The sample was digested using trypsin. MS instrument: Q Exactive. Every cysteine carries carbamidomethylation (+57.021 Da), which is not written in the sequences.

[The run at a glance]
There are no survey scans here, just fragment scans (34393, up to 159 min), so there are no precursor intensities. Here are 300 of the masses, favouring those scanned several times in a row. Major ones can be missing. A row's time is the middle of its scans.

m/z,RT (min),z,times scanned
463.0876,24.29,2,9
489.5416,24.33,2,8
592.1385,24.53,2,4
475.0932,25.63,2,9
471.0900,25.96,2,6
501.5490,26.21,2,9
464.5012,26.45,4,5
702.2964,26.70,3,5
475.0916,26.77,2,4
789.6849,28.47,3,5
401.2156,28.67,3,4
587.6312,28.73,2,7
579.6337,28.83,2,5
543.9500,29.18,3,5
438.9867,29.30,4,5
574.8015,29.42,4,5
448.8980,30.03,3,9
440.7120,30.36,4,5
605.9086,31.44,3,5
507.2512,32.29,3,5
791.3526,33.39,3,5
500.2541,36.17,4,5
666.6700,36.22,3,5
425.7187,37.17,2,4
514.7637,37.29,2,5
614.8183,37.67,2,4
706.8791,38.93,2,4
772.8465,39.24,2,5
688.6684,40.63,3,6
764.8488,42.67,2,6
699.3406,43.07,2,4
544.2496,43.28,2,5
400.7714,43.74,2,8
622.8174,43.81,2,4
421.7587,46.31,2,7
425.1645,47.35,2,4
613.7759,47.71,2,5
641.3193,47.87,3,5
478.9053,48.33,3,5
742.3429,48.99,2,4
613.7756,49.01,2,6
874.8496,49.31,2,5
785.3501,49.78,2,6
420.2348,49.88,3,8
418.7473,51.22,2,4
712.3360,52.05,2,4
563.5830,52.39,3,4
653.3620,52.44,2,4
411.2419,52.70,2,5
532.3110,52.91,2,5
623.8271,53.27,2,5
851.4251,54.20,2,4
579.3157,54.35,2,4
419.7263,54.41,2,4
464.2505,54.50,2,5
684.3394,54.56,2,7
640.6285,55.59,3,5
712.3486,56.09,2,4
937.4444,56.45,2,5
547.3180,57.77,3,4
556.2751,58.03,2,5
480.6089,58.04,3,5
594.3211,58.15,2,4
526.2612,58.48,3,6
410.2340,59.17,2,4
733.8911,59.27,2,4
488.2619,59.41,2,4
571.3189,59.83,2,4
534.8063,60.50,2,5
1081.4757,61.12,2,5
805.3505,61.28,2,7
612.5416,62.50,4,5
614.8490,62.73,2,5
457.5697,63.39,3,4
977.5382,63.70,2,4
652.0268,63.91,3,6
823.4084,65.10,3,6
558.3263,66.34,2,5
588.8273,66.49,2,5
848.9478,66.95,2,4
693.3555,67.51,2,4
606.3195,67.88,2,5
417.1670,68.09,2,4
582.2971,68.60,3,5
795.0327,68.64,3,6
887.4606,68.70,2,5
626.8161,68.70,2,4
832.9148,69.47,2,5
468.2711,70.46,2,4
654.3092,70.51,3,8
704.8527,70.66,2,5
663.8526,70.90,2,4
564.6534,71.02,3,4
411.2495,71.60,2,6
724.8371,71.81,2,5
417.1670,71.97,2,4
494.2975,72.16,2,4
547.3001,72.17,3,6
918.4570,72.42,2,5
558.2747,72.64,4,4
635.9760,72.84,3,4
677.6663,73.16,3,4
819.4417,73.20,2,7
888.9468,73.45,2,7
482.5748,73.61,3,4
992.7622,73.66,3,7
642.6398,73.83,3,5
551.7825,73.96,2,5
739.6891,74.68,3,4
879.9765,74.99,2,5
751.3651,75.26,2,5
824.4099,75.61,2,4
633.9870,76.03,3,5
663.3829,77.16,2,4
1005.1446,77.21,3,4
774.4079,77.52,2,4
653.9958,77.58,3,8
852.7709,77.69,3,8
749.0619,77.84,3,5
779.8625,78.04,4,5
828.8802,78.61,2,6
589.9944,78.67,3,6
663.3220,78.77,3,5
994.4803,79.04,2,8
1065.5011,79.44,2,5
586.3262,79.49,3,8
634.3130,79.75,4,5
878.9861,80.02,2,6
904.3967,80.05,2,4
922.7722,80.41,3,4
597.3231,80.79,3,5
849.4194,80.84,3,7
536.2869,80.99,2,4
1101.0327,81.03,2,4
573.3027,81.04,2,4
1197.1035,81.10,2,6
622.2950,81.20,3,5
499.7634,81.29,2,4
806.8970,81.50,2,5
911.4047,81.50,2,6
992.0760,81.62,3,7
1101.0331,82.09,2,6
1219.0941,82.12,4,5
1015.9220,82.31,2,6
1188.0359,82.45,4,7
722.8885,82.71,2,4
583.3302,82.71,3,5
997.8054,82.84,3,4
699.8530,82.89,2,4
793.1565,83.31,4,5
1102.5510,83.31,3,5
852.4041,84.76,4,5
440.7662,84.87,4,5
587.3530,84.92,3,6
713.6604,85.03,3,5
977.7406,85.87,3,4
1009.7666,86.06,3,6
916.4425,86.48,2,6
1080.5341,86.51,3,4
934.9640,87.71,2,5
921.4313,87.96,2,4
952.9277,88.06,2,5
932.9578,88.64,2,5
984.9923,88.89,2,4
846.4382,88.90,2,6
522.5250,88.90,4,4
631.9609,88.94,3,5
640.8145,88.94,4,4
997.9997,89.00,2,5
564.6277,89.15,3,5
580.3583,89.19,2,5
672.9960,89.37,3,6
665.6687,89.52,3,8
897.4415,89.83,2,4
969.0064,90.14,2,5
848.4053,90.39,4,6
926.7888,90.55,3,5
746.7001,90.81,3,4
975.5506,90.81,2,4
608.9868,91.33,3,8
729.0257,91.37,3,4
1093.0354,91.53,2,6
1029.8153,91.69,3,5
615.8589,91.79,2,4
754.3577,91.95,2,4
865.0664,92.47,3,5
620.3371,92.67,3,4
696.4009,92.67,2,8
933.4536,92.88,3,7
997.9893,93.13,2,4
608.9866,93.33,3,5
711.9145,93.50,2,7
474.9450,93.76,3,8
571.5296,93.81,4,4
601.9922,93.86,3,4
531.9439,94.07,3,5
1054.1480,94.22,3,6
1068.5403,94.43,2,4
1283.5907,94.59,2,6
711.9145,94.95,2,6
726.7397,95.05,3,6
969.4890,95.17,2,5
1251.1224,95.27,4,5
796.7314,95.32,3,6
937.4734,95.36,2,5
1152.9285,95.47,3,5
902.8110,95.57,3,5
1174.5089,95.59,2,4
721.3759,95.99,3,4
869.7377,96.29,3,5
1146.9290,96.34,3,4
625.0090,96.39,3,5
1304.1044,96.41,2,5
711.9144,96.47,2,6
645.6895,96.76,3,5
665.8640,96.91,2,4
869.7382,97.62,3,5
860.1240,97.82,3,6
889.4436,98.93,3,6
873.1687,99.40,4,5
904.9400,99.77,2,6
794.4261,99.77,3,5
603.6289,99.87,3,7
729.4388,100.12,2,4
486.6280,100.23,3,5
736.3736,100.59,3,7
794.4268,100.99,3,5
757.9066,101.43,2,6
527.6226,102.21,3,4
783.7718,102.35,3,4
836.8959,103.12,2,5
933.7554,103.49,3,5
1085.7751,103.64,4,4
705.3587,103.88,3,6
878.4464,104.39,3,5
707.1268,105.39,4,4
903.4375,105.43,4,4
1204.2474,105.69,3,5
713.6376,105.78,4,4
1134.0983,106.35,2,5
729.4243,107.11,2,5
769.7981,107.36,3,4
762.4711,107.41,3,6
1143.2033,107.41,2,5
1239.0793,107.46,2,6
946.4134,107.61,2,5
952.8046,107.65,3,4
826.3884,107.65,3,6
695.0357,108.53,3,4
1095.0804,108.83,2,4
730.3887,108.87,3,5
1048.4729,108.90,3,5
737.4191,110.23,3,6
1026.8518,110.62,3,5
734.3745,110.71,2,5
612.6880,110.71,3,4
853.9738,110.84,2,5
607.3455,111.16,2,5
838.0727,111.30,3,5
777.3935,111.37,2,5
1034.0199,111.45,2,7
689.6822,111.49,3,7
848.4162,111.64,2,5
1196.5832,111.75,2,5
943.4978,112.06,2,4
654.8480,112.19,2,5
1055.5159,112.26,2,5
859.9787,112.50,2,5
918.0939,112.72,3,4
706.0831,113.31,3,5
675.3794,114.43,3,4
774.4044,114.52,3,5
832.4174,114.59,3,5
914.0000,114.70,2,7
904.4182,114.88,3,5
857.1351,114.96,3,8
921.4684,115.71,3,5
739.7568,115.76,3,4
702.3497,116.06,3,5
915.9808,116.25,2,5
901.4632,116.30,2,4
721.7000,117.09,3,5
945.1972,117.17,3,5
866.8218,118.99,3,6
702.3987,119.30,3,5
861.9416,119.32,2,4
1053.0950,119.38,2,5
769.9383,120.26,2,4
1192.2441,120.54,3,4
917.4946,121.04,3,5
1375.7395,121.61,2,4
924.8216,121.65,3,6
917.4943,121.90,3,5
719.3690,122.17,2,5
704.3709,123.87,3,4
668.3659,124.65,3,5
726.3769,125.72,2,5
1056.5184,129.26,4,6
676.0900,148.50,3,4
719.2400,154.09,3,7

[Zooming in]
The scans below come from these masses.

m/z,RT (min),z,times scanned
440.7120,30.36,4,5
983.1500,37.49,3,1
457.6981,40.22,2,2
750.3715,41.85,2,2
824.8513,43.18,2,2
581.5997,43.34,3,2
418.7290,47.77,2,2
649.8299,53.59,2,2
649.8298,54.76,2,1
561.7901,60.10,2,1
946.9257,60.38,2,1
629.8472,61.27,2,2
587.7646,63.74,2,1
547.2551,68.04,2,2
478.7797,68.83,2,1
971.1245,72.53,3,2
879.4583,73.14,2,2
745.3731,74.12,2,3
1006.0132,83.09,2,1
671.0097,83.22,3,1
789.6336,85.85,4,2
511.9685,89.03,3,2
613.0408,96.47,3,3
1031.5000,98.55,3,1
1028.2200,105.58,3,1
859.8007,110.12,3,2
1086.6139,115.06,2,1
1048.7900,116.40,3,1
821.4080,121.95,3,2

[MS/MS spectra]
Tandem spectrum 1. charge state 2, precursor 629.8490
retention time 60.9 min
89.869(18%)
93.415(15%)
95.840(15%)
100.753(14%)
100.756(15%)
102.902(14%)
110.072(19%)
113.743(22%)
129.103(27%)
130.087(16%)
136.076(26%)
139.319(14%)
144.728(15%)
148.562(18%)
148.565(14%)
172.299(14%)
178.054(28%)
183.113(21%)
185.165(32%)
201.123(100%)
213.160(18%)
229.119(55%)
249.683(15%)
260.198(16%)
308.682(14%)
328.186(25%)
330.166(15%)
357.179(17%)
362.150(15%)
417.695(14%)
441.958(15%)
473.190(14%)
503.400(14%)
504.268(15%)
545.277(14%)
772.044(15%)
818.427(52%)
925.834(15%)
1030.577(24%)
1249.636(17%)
First choice: EVVISQVDELK, probability 98%
Annotation:
y1-H2O 129.103
y1-NH3 130.087
a2 201.123
b2 229.119
y2 260.198
b3 328.186
y4 504.268
y7 818.427
y9 1030.577

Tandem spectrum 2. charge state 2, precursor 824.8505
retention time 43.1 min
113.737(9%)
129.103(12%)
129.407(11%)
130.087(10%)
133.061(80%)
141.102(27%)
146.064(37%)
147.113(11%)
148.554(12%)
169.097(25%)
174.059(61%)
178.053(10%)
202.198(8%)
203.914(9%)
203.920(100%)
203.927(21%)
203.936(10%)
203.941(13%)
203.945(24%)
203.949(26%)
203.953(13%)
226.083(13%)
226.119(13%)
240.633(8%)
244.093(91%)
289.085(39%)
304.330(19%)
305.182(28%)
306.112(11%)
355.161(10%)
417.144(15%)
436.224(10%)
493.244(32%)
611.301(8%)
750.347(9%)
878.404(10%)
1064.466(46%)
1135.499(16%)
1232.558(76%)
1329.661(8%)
First choice: [Acetyl]-MDQPAGEQEQGMGTK, probability 99%
Annotation:
y1-H2O 129.103
y1-NH3 130.087
internal-PA-CO 141.102
a1 146.064
y1 147.113
internal-PA 169.097
b1 174.059
internal-QP 226.119
internal-DQ 244.093
b2 289.085
y3 305.182
internal-PAGE 355.161
b3 417.144
y4 436.224
y5 493.244
y7 750.347
y8 878.404
y10 1064.466
y11 1135.499
y12 1232.558

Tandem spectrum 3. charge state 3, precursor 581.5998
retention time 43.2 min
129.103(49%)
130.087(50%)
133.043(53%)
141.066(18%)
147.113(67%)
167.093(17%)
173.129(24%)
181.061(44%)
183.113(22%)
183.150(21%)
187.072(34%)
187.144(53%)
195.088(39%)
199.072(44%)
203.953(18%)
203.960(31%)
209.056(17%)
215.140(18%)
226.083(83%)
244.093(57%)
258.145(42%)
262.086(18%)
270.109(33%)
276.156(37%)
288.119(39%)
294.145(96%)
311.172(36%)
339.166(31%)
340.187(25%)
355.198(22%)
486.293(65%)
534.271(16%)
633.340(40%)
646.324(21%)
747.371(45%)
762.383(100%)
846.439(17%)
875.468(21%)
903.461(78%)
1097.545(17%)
First choice: ENICEGHGVTCPLEK, probability 99%
Annotation:
y1-H2O 129.103
y1-NH3 130.087
imm. C(cam) 133.043
y1 147.113
b2-H2O 226.083
b2 244.093
y2-H2O 258.145
y2 276.156
b3-H2O 339.166
internal-PLE 340.187
y4 486.293
y5 646.324
y6 747.371
y7 846.439
y8 903.461
y10 1097.545
Likely co-fragmented peptide: ADTIEVQQMK, charge 2, m/z 581.79; its peaks: b2 187.072, b3 288.119, y4 534.271, y5 633.340, y6 762.383, y7 875.468

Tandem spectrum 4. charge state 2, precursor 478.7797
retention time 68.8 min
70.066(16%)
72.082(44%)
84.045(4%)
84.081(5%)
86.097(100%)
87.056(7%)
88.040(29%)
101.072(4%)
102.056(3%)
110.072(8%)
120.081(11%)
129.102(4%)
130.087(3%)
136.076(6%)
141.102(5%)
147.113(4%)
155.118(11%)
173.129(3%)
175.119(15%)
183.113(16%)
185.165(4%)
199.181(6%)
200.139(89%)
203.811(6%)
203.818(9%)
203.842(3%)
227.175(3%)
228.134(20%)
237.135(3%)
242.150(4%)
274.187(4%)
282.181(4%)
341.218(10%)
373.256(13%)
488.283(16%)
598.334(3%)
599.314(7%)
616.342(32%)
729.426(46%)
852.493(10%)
First choice: NLLQDVVR, probability 99%
Annotation:
imm. V 72.082
imm. Q-NH3 84.045
imm. L/I 86.097
a1 87.056
imm. D 88.040
imm. Q 101.072
y1 175.119
internal-LL-CO 199.181
a2 200.139
internal-LL 227.175
b2 228.134
internal-LQ 242.150
y2 274.187
b3 341.218
y3 373.256
y4 488.283
y5-H2O 598.334
y5-NH3 599.314
y5 616.342
y6 729.426

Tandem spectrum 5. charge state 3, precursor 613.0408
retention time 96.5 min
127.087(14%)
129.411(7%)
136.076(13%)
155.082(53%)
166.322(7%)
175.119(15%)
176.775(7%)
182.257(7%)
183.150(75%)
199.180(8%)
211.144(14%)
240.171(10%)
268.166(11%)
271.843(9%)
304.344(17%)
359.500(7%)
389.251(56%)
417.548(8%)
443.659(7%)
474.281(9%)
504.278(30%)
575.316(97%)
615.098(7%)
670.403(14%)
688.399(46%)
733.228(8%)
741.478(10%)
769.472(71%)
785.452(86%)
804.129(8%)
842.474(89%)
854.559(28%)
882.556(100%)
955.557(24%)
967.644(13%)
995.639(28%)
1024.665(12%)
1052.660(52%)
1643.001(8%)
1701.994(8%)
First choice: GFIRPVVLLGPIADITR, probability 99%
Annotation:
internal-GP-CO 127.087
internal-GP 155.082
y1 175.119
internal-PI-CO 183.150
internal-PI 211.144
internal-LGP 268.166
y3 389.251
b4 474.281
y4 504.278
y5 575.316
b6 670.403
y6 688.399
a7 741.478
b7 769.472
y7 785.452
y8 842.474
a8 854.559
b8 882.556
y9 955.557
a9 967.644
b9 995.639
a10 1024.665
b10 1052.660

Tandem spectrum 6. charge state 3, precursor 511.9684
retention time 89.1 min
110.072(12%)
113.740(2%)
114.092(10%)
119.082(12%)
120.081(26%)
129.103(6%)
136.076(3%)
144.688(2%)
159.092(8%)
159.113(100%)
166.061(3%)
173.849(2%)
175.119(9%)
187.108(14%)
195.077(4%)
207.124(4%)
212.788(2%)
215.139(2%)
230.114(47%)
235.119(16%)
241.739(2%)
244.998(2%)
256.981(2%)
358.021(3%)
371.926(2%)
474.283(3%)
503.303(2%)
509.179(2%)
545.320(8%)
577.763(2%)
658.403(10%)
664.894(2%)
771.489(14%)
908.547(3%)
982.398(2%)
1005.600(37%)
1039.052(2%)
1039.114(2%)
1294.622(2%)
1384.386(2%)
First choice: SVTQIPHLLAWIR, probability 99%
Annotation:
imm. H 110.072
imm. W 159.092
a2 159.113
y1 175.119
b2 187.108
internal-PH-CO 207.124
internal-TQ 230.114
internal-PH 235.119
y3 474.283
y8++ 503.303
y4 545.320
y5 658.403
y6 771.489
y7 908.547
y8 1005.600

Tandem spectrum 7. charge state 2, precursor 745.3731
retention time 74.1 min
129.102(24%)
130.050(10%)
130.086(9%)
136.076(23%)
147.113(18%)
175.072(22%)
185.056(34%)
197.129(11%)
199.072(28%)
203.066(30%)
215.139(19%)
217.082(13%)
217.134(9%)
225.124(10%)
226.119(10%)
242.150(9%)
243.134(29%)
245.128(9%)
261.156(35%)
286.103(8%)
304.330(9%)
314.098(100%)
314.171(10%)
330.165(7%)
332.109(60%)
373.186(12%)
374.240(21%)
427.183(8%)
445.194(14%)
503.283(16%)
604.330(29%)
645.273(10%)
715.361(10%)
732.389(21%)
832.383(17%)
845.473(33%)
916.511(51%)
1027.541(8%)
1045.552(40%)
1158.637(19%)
First choice: DSELEALQTELNK, probability 99%
Annotation:
y1-H2O 129.102
y1-NH3 130.086
y1 147.113
a2 175.072
b2-H2O 185.056
internal-SE-H2O 199.072
b2 203.066
internal-EL-CO 215.139
internal-SE 217.082
internal-EL-H2O 225.124
internal-LQ 242.150
internal-EL 243.134
y2 261.156
b3-H2O 314.098
internal-LEA 314.171
internal-SEL 330.165
b3 332.109
y3 374.240
b4-H2O 427.183
b4 445.194
y4 503.283
y5 604.330
b6 645.273
y6-NH3 715.361
y6 732.389
y7 845.473
y8 916.511
y9-H2O 1027.541
y9 1045.552
y10 1158.637

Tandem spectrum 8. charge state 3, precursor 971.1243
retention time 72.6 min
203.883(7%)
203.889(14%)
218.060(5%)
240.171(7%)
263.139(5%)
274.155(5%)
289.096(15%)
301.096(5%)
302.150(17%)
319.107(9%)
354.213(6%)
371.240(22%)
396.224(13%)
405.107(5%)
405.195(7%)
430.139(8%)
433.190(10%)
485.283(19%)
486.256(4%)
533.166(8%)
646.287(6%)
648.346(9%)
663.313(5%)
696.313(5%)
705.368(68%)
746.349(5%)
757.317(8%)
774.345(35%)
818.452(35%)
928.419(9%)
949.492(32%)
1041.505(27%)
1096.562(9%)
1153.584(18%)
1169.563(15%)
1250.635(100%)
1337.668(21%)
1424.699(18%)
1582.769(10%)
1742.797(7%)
First choice: KIDECQPGIQCGTSSPGFMIGYNPVR, probability 99%
Annotation:
internal-CG 218.060
internal-CQ 289.096
internal-CGT-H2O 301.096
internal-PGF 302.150
internal-CGT 319.107
y3-NH3 354.213
y3 371.240
internal-QPGI 396.224
internal-DEC 405.107
internal-PGFM 433.190
y4 485.283
b4 486.256
internal-DECQ 533.166
b5 646.287
y5 648.346
y6 705.368
a6 746.349
b6-NH3 757.317
b6 774.345
y7 818.452
b8 928.419
y8 949.492
b9 1041.505
y9 1096.562
y10 1153.584
b10 1169.563
y11 1250.635
y12 1337.668
y13 1424.699
y15 1582.769
y16 1742.797

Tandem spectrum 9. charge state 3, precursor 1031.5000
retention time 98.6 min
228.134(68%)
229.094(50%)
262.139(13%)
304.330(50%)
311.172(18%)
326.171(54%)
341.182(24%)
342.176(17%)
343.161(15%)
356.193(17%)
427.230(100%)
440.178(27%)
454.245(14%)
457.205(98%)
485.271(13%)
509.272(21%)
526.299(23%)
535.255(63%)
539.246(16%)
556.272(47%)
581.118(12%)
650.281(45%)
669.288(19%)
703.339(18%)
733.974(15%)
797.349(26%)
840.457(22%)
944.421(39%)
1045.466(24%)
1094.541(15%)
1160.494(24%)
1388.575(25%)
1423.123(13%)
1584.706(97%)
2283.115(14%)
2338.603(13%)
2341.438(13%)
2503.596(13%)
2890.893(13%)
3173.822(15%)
First choice: unassigned
A peptide near this m/z would explain some peaks: NIQAVSNILDNPVEPVNNDTFFDCLDK, charge 3, m/z 1031.16; its peaks: b2 228.134, y2 262.139, b3 356.193, b4 427.230, b5 526.299, y4 535.255, y5 650.281, y6 797.349, b8 840.457, y7 944.421, y8 1045.466, y9 1160.494, y11 1388.575, y13 1584.706

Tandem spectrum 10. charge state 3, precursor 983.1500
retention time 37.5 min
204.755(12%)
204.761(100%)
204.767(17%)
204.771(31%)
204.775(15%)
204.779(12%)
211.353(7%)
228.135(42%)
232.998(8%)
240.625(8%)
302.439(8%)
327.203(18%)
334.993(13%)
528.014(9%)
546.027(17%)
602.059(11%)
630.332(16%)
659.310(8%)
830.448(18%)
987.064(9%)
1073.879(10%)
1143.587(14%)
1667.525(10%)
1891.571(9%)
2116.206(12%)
First choice: NLVGQAPQGHSQSNQQQGQQSLQQAQR picked at isotope +2, probability 55%
Annotation:
b2 228.135
b3 327.203
y5 630.332
y7 830.448
y10 1143.587

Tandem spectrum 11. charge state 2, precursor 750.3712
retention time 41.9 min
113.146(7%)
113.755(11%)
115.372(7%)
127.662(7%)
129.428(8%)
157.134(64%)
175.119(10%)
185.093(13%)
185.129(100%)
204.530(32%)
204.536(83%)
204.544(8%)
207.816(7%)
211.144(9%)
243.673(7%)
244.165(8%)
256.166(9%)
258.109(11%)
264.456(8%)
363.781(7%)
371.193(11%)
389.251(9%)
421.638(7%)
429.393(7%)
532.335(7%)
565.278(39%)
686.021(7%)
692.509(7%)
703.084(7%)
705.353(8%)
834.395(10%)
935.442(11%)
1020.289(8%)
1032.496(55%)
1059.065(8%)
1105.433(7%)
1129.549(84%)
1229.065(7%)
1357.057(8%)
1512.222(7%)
First choice: LAADPPTENSDITR, probability 99%
Annotation:
a2 157.134
y1 175.119
b2 185.129
b3 256.166
internal-AAD 258.109
b4 371.193
y3 389.251
y10++ 565.278
y6 705.353
y7 834.395
y8 935.442
y9 1032.496
y10 1129.549

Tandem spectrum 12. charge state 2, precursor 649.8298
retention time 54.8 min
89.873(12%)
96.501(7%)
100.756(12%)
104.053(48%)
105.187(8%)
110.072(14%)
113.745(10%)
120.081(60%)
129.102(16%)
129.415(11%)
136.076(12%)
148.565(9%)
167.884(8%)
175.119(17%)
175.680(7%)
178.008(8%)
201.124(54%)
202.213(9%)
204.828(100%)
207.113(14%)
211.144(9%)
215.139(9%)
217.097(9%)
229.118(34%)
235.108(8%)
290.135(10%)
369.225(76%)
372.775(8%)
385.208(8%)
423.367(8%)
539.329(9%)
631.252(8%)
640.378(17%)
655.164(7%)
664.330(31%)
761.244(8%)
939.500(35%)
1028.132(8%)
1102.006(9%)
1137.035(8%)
First choice: DLMGNQTGLPPR, probability 99%
Annotation:
imm. M 104.053
y1 175.119
a2 201.124
b2 229.118
y3 369.225
y5 539.329
y6 640.378
y9 939.500

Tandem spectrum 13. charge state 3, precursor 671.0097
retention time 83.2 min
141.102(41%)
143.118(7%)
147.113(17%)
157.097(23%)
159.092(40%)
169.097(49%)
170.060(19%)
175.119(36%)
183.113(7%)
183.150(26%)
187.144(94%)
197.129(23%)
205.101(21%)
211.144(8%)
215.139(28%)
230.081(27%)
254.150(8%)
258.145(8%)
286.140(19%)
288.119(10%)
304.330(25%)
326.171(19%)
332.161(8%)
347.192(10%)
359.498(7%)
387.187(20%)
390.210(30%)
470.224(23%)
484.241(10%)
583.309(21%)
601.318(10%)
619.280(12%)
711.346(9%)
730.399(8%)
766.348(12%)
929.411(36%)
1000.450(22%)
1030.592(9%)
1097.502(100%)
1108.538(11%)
First choice: TITDAVITVPAYFNDSQR, probability 99%
Annotation:
internal-PA-CO 141.102
internal-PA 169.097
y1 175.119
a2 187.144
b2-H2O 197.129
b2 215.139
internal-DAV 286.140
internal-TDA 288.119
internal-PAY 332.161
internal-TDAV 387.187
y3 390.210
b5-H2O 484.241
b6-H2O 583.309
b6 601.318
y5 619.280
y6 766.348
y7 929.411
y8 1000.450
y9 1097.502

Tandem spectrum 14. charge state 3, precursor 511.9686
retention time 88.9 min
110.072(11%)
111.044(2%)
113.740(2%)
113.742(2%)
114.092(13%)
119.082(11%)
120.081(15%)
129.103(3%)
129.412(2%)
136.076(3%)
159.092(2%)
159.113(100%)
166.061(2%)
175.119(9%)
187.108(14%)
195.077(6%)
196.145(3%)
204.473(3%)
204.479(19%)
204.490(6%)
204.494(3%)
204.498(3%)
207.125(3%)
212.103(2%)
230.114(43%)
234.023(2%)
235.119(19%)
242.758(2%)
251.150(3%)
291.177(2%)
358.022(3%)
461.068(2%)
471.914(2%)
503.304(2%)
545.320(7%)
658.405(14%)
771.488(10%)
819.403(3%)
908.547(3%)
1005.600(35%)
The same precursor as scan 6 and at about the same time. The peaks in common include scan 6's b2, y1, y4, y5, y6, y7, y8 and y8++.
First choice: SVTQIPHLLAWIR, probability 99%
Annotation:
imm. H 110.072
imm. W 159.092
a2 159.113
y1 175.119
b2 187.108
internal-PH-CO 207.125
internal-TQ-H2O 212.103
internal-TQ 230.114
internal-PH 235.119
internal-HL 251.150
y8++ 503.304
y4 545.320
y5 658.405
y6 771.488
y7 908.547
y8 1005.600

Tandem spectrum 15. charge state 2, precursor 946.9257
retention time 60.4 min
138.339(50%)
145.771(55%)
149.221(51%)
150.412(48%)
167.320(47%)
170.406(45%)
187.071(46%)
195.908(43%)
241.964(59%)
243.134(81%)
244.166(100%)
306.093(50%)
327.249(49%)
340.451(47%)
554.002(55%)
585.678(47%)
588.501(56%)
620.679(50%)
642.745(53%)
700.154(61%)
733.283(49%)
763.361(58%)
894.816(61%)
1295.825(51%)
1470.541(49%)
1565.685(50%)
First choice: IESGEEEENLFDEQPK, probability 60%
Annotation:
b2 243.134
y2 244.166
y6 763.361

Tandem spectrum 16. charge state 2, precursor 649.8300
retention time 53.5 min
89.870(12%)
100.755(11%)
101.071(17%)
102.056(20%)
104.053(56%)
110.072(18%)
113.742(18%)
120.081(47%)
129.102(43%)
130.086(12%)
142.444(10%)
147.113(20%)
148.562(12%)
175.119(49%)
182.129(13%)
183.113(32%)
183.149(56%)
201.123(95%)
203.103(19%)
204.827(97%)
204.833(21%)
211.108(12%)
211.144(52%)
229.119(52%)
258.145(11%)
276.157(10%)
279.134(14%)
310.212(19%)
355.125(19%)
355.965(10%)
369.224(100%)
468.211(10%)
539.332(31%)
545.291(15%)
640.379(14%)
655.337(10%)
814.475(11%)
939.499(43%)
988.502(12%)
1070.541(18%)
Same precursor as scan 12. Shared peaks include scan 12's b2, y1, y3, y5, y6 and y9.
First choice: DLMGNQTGLPPR, probability 99%
Annotation:
imm. Q 101.071
imm. M 104.053
y1 175.119
internal-LP-CO 183.149
a2 201.123
b2-H2O 211.108
internal-LP 211.144
b2 229.119
y3 369.224
y5 539.332
y6 640.379
y9 939.499
y10 1070.541

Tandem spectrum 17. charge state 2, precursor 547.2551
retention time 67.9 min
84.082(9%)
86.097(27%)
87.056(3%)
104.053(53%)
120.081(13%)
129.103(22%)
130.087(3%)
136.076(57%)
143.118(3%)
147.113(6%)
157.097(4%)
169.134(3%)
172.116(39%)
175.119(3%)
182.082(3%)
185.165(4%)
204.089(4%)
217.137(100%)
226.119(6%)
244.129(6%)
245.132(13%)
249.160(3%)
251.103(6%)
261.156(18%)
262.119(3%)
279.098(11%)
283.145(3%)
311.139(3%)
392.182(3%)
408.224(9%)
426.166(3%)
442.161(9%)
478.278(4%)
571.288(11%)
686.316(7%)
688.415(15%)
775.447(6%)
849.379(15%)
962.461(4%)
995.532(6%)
First choice: MLYDYFNK, probability 99%
Annotation:
imm. K-NH3 84.082
imm. L/I 86.097
imm. N 87.056
imm. M 104.053
imm. F 120.081
y1-H2O 129.103
y1-NH3 130.087
imm. Y 136.076
y1 147.113
a2 217.137
y2-NH3 244.129
b2 245.132
internal-YD-CO 251.103
y2 261.156
internal-FN 262.119
internal-YD 279.098
internal-YF-CO 283.145
internal-YF 311.139
internal-LYD 392.182
y3 408.224
internal-DYF 426.166
internal-YDY 442.161
y4 571.288
y5 686.316
y6 849.379
y7 962.461

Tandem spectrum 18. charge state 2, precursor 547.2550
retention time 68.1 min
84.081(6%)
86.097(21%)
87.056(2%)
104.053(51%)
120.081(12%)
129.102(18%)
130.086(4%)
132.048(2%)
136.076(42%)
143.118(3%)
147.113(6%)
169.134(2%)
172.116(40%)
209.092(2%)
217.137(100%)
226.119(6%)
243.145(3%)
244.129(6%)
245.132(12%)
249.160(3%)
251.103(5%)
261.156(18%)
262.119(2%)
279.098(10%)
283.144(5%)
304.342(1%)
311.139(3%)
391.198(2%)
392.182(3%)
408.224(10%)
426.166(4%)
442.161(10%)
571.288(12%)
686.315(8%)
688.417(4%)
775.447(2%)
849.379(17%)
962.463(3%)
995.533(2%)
The same precursor as scan 17 and at about the same time. Shared peaks include that scan's b2, y1, y2, y3, y4, y5, y6 and y7.
First choice: MLYDYFNK, probability 99%
Annotation:
imm. K-NH3 84.081
imm. L/I 86.097
imm. N 87.056
imm. M 104.053
imm. F 120.081
y1-H2O 129.102
y1-NH3 130.086
imm. Y 136.076
y1 147.113
a2 217.137
y2-H2O 243.145
y2-NH3 244.129
b2 245.132
internal-YD-CO 251.103
y2 261.156
internal-FN 262.119
internal-YD 279.098
internal-YF-CO 283.144
internal-YF 311.139
y3-NH3 391.198
internal-LYD 392.182
y3 408.224
internal-DYF 426.166
internal-YDY 442.161
y4 571.288
y5 686.315
y6 849.379
y7 962.463

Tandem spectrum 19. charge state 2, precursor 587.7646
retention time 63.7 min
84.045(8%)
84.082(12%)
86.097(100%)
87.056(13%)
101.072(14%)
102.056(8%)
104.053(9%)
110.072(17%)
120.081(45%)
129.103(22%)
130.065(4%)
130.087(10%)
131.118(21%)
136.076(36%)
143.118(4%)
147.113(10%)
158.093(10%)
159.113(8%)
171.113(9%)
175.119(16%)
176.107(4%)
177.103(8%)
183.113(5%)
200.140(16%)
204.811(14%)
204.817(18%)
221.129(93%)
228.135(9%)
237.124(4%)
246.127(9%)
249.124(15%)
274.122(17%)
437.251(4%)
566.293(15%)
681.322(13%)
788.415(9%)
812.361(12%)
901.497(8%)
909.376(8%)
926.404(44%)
First choice: TFNMDEYVR, probability 99%
Annotation:
imm. E-H2O 84.045
imm. N 87.056
imm. E 102.056
imm. M 104.053
imm. F 120.081
imm. Y 136.076
y1-NH3 158.093
y1 175.119
a2 221.129
b2 249.124
y3 437.251
y4 566.293
y5 681.322
y6 812.361
y7-NH3 909.376
y7 926.404

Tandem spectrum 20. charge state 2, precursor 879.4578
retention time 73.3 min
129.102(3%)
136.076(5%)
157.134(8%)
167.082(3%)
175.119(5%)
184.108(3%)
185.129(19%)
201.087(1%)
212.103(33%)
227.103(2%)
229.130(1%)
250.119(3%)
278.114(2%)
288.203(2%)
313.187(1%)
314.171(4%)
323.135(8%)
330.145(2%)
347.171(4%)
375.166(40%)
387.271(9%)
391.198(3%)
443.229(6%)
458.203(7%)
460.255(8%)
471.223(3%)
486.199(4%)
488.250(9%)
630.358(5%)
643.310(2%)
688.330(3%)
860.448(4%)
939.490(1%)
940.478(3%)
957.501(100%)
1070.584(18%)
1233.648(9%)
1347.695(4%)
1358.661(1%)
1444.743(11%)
First choice: LAEPNYLPTEQDVLR, probability 99%
Annotation:
imm. Y 136.076
a2 157.134
y1 175.119
internal-PN-CO 184.108
b2 185.129
internal-AE 201.087
internal-PN 212.103
internal-EP 227.103
internal-NY-CO 250.119
internal-NY 278.114
y2 288.203
b3 314.171
internal-PNY 375.166
y3 387.271
internal-NYL 391.198
internal-PNYL 488.250
y5 630.358
b6 688.330
y7 860.448
y8-H2O 939.490
y8-NH3 940.478
y8 957.501
y9 1070.584
y10 1233.648
y11 1347.695
y12 1444.743

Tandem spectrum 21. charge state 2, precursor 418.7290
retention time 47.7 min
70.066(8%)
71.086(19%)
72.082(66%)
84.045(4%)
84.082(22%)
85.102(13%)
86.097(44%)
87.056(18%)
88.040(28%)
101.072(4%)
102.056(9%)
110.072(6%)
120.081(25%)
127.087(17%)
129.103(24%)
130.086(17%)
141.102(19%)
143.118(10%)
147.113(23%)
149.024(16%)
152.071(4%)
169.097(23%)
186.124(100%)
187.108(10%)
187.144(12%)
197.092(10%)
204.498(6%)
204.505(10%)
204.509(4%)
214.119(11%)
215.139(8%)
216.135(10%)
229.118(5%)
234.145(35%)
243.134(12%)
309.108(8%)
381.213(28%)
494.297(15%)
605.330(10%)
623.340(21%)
First choice: NVEIFSK, probability 95%
Annotation:
imm. V 72.082
imm. E-H2O 84.045
imm. K-NH3 84.082
imm. L/I 86.097
a1 87.056
imm. E 102.056
imm. F 120.081
y1-H2O 129.103
y1-NH3 130.086
y1 147.113
a2 186.124
b2-NH3 197.092
b2 214.119
internal-EI-CO 215.139
y2-H2O 216.135
internal-VE 229.118
y2 234.145
internal-EI 243.134
y3 381.213
y4 494.297
y5-H2O 605.330
y5 623.340

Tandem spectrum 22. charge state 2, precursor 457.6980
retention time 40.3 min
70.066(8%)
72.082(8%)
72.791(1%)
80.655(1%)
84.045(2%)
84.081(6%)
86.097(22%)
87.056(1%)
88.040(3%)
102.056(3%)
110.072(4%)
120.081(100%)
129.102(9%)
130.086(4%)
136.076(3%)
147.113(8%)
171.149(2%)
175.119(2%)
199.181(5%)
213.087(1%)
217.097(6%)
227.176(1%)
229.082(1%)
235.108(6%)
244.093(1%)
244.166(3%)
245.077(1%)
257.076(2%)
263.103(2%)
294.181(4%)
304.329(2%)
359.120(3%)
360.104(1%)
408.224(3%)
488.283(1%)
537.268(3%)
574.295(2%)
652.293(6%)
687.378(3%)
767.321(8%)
First choice: FDDENFK, probability 99%
Annotation:
imm. E-H2O 84.045
imm. K-NH3 84.081
imm. N 87.056
imm. D 88.040
imm. E 102.056
imm. F 120.081
y1-H2O 129.102
y1-NH3 130.086
y1 147.113
a2 235.108
internal-EN 244.093
internal-DE 245.077
b2 263.103
y2 294.181
internal-DEN 359.120
internal-DDE 360.104
y3 408.224
y4 537.268
y5 652.293
y6 767.321

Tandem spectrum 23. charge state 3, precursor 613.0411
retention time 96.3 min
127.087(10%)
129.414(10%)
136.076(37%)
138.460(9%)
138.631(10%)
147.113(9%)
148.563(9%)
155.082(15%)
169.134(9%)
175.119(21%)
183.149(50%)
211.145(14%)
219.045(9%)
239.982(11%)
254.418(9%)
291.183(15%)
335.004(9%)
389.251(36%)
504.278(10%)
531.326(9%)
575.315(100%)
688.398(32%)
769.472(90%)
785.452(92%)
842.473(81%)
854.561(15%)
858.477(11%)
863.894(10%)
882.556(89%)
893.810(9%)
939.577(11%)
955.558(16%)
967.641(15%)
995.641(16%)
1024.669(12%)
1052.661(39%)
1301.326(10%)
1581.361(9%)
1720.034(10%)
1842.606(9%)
The same precursor as scan 5 and at about the same time. Shared peaks include scan 5's y1, y3, y4, y5, y6, y7, y8 and y9.
First choice: GFIRPVVLLGPIADITR, probability 99%
Annotation:
internal-GP-CO 127.087
internal-GP 155.082
y1 175.119
internal-PI-CO 183.149
internal-PI 211.145
y3 389.251
y4 504.278
y5 575.315
y6 688.398
b7 769.472
y7 785.452
y8 842.473
a8 854.561
b8 882.556
y9 955.558
a9 967.641
b9 995.641
a10 1024.669
b10 1052.661

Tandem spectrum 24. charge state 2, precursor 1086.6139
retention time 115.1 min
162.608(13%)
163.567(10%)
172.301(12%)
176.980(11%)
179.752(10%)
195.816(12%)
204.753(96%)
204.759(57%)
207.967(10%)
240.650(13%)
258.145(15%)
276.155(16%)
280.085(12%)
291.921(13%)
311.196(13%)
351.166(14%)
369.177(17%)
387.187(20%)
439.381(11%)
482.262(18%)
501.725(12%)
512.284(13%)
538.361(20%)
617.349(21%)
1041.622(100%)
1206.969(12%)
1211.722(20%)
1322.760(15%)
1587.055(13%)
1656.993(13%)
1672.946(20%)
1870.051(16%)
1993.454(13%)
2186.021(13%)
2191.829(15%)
First choice: ELSGLFSVQGIPTLILLDEK, probability 90%
Annotation:
y2-H2O 258.145
y2 276.155
b4-H2O 369.177
b4 387.187
b5-H2O 482.262
internal-PTLIL 538.361
y5 617.349
y9 1041.622
y11 1211.722
y12-NH3 1322.760
y15 1672.946

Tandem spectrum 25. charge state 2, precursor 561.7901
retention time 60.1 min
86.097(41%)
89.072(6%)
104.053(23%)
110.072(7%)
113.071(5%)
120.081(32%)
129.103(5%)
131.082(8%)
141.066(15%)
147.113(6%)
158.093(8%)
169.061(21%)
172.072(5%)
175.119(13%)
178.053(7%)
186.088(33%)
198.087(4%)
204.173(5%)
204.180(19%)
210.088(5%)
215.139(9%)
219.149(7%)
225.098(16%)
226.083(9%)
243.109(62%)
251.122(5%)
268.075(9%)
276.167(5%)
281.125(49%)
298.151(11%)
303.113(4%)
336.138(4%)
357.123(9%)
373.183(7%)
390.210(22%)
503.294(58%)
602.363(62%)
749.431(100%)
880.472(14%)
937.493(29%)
First choice: ANGMFVINTR, probability 99%
Annotation:
imm. L/I 86.097
imm. M 104.053
imm. F 120.081
a2 158.093
b2-NH3 169.061
internal-NG 172.072
y1 175.119
b2 186.088
b3-H2O 225.098
b3-NH3 226.083
b3 243.109
y2 276.167
internal-NGM 303.113
internal-GMF 336.138
b4-NH3 357.123
y3-NH3 373.183
y3 390.210
y4 503.294
y5 602.363
y6 749.431
y7 880.472
y8 937.493

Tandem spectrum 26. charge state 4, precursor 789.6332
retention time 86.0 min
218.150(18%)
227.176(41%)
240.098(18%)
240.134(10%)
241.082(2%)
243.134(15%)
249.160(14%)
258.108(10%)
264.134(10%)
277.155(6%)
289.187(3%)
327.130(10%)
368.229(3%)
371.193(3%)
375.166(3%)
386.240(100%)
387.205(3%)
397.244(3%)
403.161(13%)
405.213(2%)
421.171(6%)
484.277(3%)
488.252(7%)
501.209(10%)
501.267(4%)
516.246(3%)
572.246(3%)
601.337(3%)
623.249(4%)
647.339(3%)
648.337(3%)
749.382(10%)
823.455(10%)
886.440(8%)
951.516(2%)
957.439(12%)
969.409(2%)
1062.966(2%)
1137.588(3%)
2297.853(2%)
First choice: LLEQYLEANNDIRNDYSFAHTFDPAAK, probability 90%
Annotation:
y2 218.150
b2 227.176
internal-EQ-H2O 240.098
internal-PAA 240.134
internal-LE 243.134
internal-YL-CO 249.160
internal-EQ 258.108
internal-YL 277.155
y3 289.187
y4-H2O 368.229
internal-LEQ 371.193
y4 386.240
internal-EQY-H2O 403.161
internal-QYL 405.213
internal-EQY 421.171
b4 484.277
internal-HTFD 501.209
y5 501.267
b5 647.339
y6 648.337
y7 749.382
y8 886.440

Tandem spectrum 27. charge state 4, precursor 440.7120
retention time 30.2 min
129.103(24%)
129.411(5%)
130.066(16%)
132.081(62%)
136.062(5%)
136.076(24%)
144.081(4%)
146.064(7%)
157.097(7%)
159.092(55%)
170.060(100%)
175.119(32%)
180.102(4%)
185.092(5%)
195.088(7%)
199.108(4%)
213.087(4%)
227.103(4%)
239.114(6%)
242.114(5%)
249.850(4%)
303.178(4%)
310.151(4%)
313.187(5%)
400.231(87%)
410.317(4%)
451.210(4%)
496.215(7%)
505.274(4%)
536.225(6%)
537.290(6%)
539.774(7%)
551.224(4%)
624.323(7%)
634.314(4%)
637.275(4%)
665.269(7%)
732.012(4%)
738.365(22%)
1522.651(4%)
First choice: WATHGEPSGVNSHPQR, probability 90%
Annotation:
imm. W 159.092
y1 175.119
internal-PSG 242.114
y2 303.178
internal-ATH 310.151
y3 400.231
y4 537.290
y10++ 539.774
y5 624.323
y6 738.365

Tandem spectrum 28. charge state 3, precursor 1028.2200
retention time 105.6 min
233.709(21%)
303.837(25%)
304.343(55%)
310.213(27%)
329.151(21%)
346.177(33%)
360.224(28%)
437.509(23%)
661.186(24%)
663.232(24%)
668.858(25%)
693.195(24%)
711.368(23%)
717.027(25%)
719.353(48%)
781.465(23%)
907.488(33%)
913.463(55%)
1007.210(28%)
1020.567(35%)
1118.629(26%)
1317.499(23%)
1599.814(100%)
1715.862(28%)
First choice: VAENSPIPVILYSVPANTGIDLVAQCVNK picked at isotope +1, probability 60%
Annotation:
internal-IPV 310.213
y3 360.224
b7 711.368
y6 719.353
b9 907.488
b10 1020.567
y15 1599.814

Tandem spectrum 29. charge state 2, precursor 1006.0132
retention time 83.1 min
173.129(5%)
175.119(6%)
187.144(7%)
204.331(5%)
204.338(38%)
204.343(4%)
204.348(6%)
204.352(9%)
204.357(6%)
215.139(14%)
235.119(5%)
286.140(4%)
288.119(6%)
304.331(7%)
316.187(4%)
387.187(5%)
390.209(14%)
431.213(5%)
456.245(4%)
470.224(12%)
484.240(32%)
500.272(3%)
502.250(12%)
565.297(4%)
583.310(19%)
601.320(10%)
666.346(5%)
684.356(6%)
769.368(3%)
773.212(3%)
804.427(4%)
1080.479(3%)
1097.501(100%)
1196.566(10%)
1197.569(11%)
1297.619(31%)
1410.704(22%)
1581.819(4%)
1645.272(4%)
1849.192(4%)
Same neutral mass as scan 13, in a different charge state and at about the same time. Recurring here: scan 13's b2, b6, y1, y3 and y9.
First choice: TITDAVITVPAYFNDSQR, probability 99%
Annotation:
y1 175.119
a2 187.144
b2 215.139
internal-DAV 286.140
internal-TDA 288.119
b3 316.187
internal-TDAV 387.187
y3 390.209
b4 431.213
b5-H2O 484.240
b5 502.250
b6-H2O 583.310
b6 601.320
y9-NH3 1080.479
y9 1097.501
y10 1196.566
y10 13C 1197.569
y11 1297.619
y12 1410.704

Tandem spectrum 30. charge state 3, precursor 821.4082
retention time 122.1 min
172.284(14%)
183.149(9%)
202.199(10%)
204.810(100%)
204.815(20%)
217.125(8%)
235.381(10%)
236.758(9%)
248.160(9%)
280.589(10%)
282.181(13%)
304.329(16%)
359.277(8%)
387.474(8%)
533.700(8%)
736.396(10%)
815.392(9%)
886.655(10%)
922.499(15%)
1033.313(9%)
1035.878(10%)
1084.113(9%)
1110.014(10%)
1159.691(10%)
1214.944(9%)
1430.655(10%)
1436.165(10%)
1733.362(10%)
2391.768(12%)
First choice: no reliable match

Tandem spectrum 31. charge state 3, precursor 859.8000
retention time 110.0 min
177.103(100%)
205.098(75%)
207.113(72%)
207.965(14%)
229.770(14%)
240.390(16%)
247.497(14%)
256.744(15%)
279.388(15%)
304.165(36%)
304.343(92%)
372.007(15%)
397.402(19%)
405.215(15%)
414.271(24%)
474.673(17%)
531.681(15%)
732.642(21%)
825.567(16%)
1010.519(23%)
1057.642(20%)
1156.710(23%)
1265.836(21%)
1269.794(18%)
First choice: GFVSTGGLETTEEIVAMLSLKPGLK, probability 90%
Annotation:
a2 177.103
b2 205.098
b3 304.165
y4 414.271
y10 1057.642
y11 1156.710
y12 1269.794

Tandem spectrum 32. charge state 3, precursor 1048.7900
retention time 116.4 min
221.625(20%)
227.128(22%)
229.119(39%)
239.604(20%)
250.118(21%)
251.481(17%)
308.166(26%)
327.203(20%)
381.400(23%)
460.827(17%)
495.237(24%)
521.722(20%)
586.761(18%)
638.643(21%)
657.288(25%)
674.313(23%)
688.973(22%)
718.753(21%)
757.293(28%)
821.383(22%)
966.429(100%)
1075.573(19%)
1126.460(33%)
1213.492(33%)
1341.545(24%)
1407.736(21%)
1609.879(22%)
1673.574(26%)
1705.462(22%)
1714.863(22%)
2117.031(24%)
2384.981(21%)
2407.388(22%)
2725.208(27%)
First choice: DLGFCDFDDLYQTVLQSCPIGCGFCR picked at isotope +1, probability 60%
Annotation:
b2 229.119
y8 966.429
y9 1126.460
y10 1213.492
y11 1341.545

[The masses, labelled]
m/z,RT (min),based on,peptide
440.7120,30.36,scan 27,WATHGEPSGVNSHPQR
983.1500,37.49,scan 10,NLVGQAPQGHSQSNQQQGQQSLQQAQR picked at isotope +2 (uncertain)
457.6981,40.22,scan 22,FDDENFK
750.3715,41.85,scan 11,LAADPPTENSDITR
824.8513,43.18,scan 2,[Acetyl]-MDQPAGEQEQGMGTK
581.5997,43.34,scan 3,ENICEGHGVTCPLEK
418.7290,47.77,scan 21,NVEIFSK
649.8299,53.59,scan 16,DLMGNQTGLPPR
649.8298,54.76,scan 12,DLMGNQTGLPPR
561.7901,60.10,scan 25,ANGMFVINTR
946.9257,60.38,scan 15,IESGEEEENLFDEQPK (uncertain)
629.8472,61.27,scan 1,EVVISQVDELK
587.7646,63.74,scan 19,TFNMDEYVR
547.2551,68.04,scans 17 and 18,MLYDYFNK
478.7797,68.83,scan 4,NLLQDVVR
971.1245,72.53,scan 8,KIDECQPGIQCGTSSPGFMIGYNPVR
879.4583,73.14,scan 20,LAEPNYLPTEQDVLR
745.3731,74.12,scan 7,DSELEALQTELNK
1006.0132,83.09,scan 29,TITDAVITVPAYFNDSQR
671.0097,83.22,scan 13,TITDAVITVPAYFNDSQR
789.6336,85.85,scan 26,LLEQYLEANNDIRNDYSFAHTFDPAAK
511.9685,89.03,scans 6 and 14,SVTQIPHLLAWIR
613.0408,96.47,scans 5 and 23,GFIRPVVLLGPIADITR
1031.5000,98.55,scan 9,unlabelled
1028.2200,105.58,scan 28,VAENSPIPVILYSVPANTGIDLVAQCVNK picked at isotope +1 (uncertain)
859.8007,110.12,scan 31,GFVSTGGLETTEEIVAMLSLKPGLK
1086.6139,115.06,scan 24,ELSGLFSVQGIPTLILLDEK
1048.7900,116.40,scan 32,DLGFCDFDDLYQTVLQSCPIGCGFCR picked at isotope +1 (uncertain)
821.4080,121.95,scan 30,unlabelled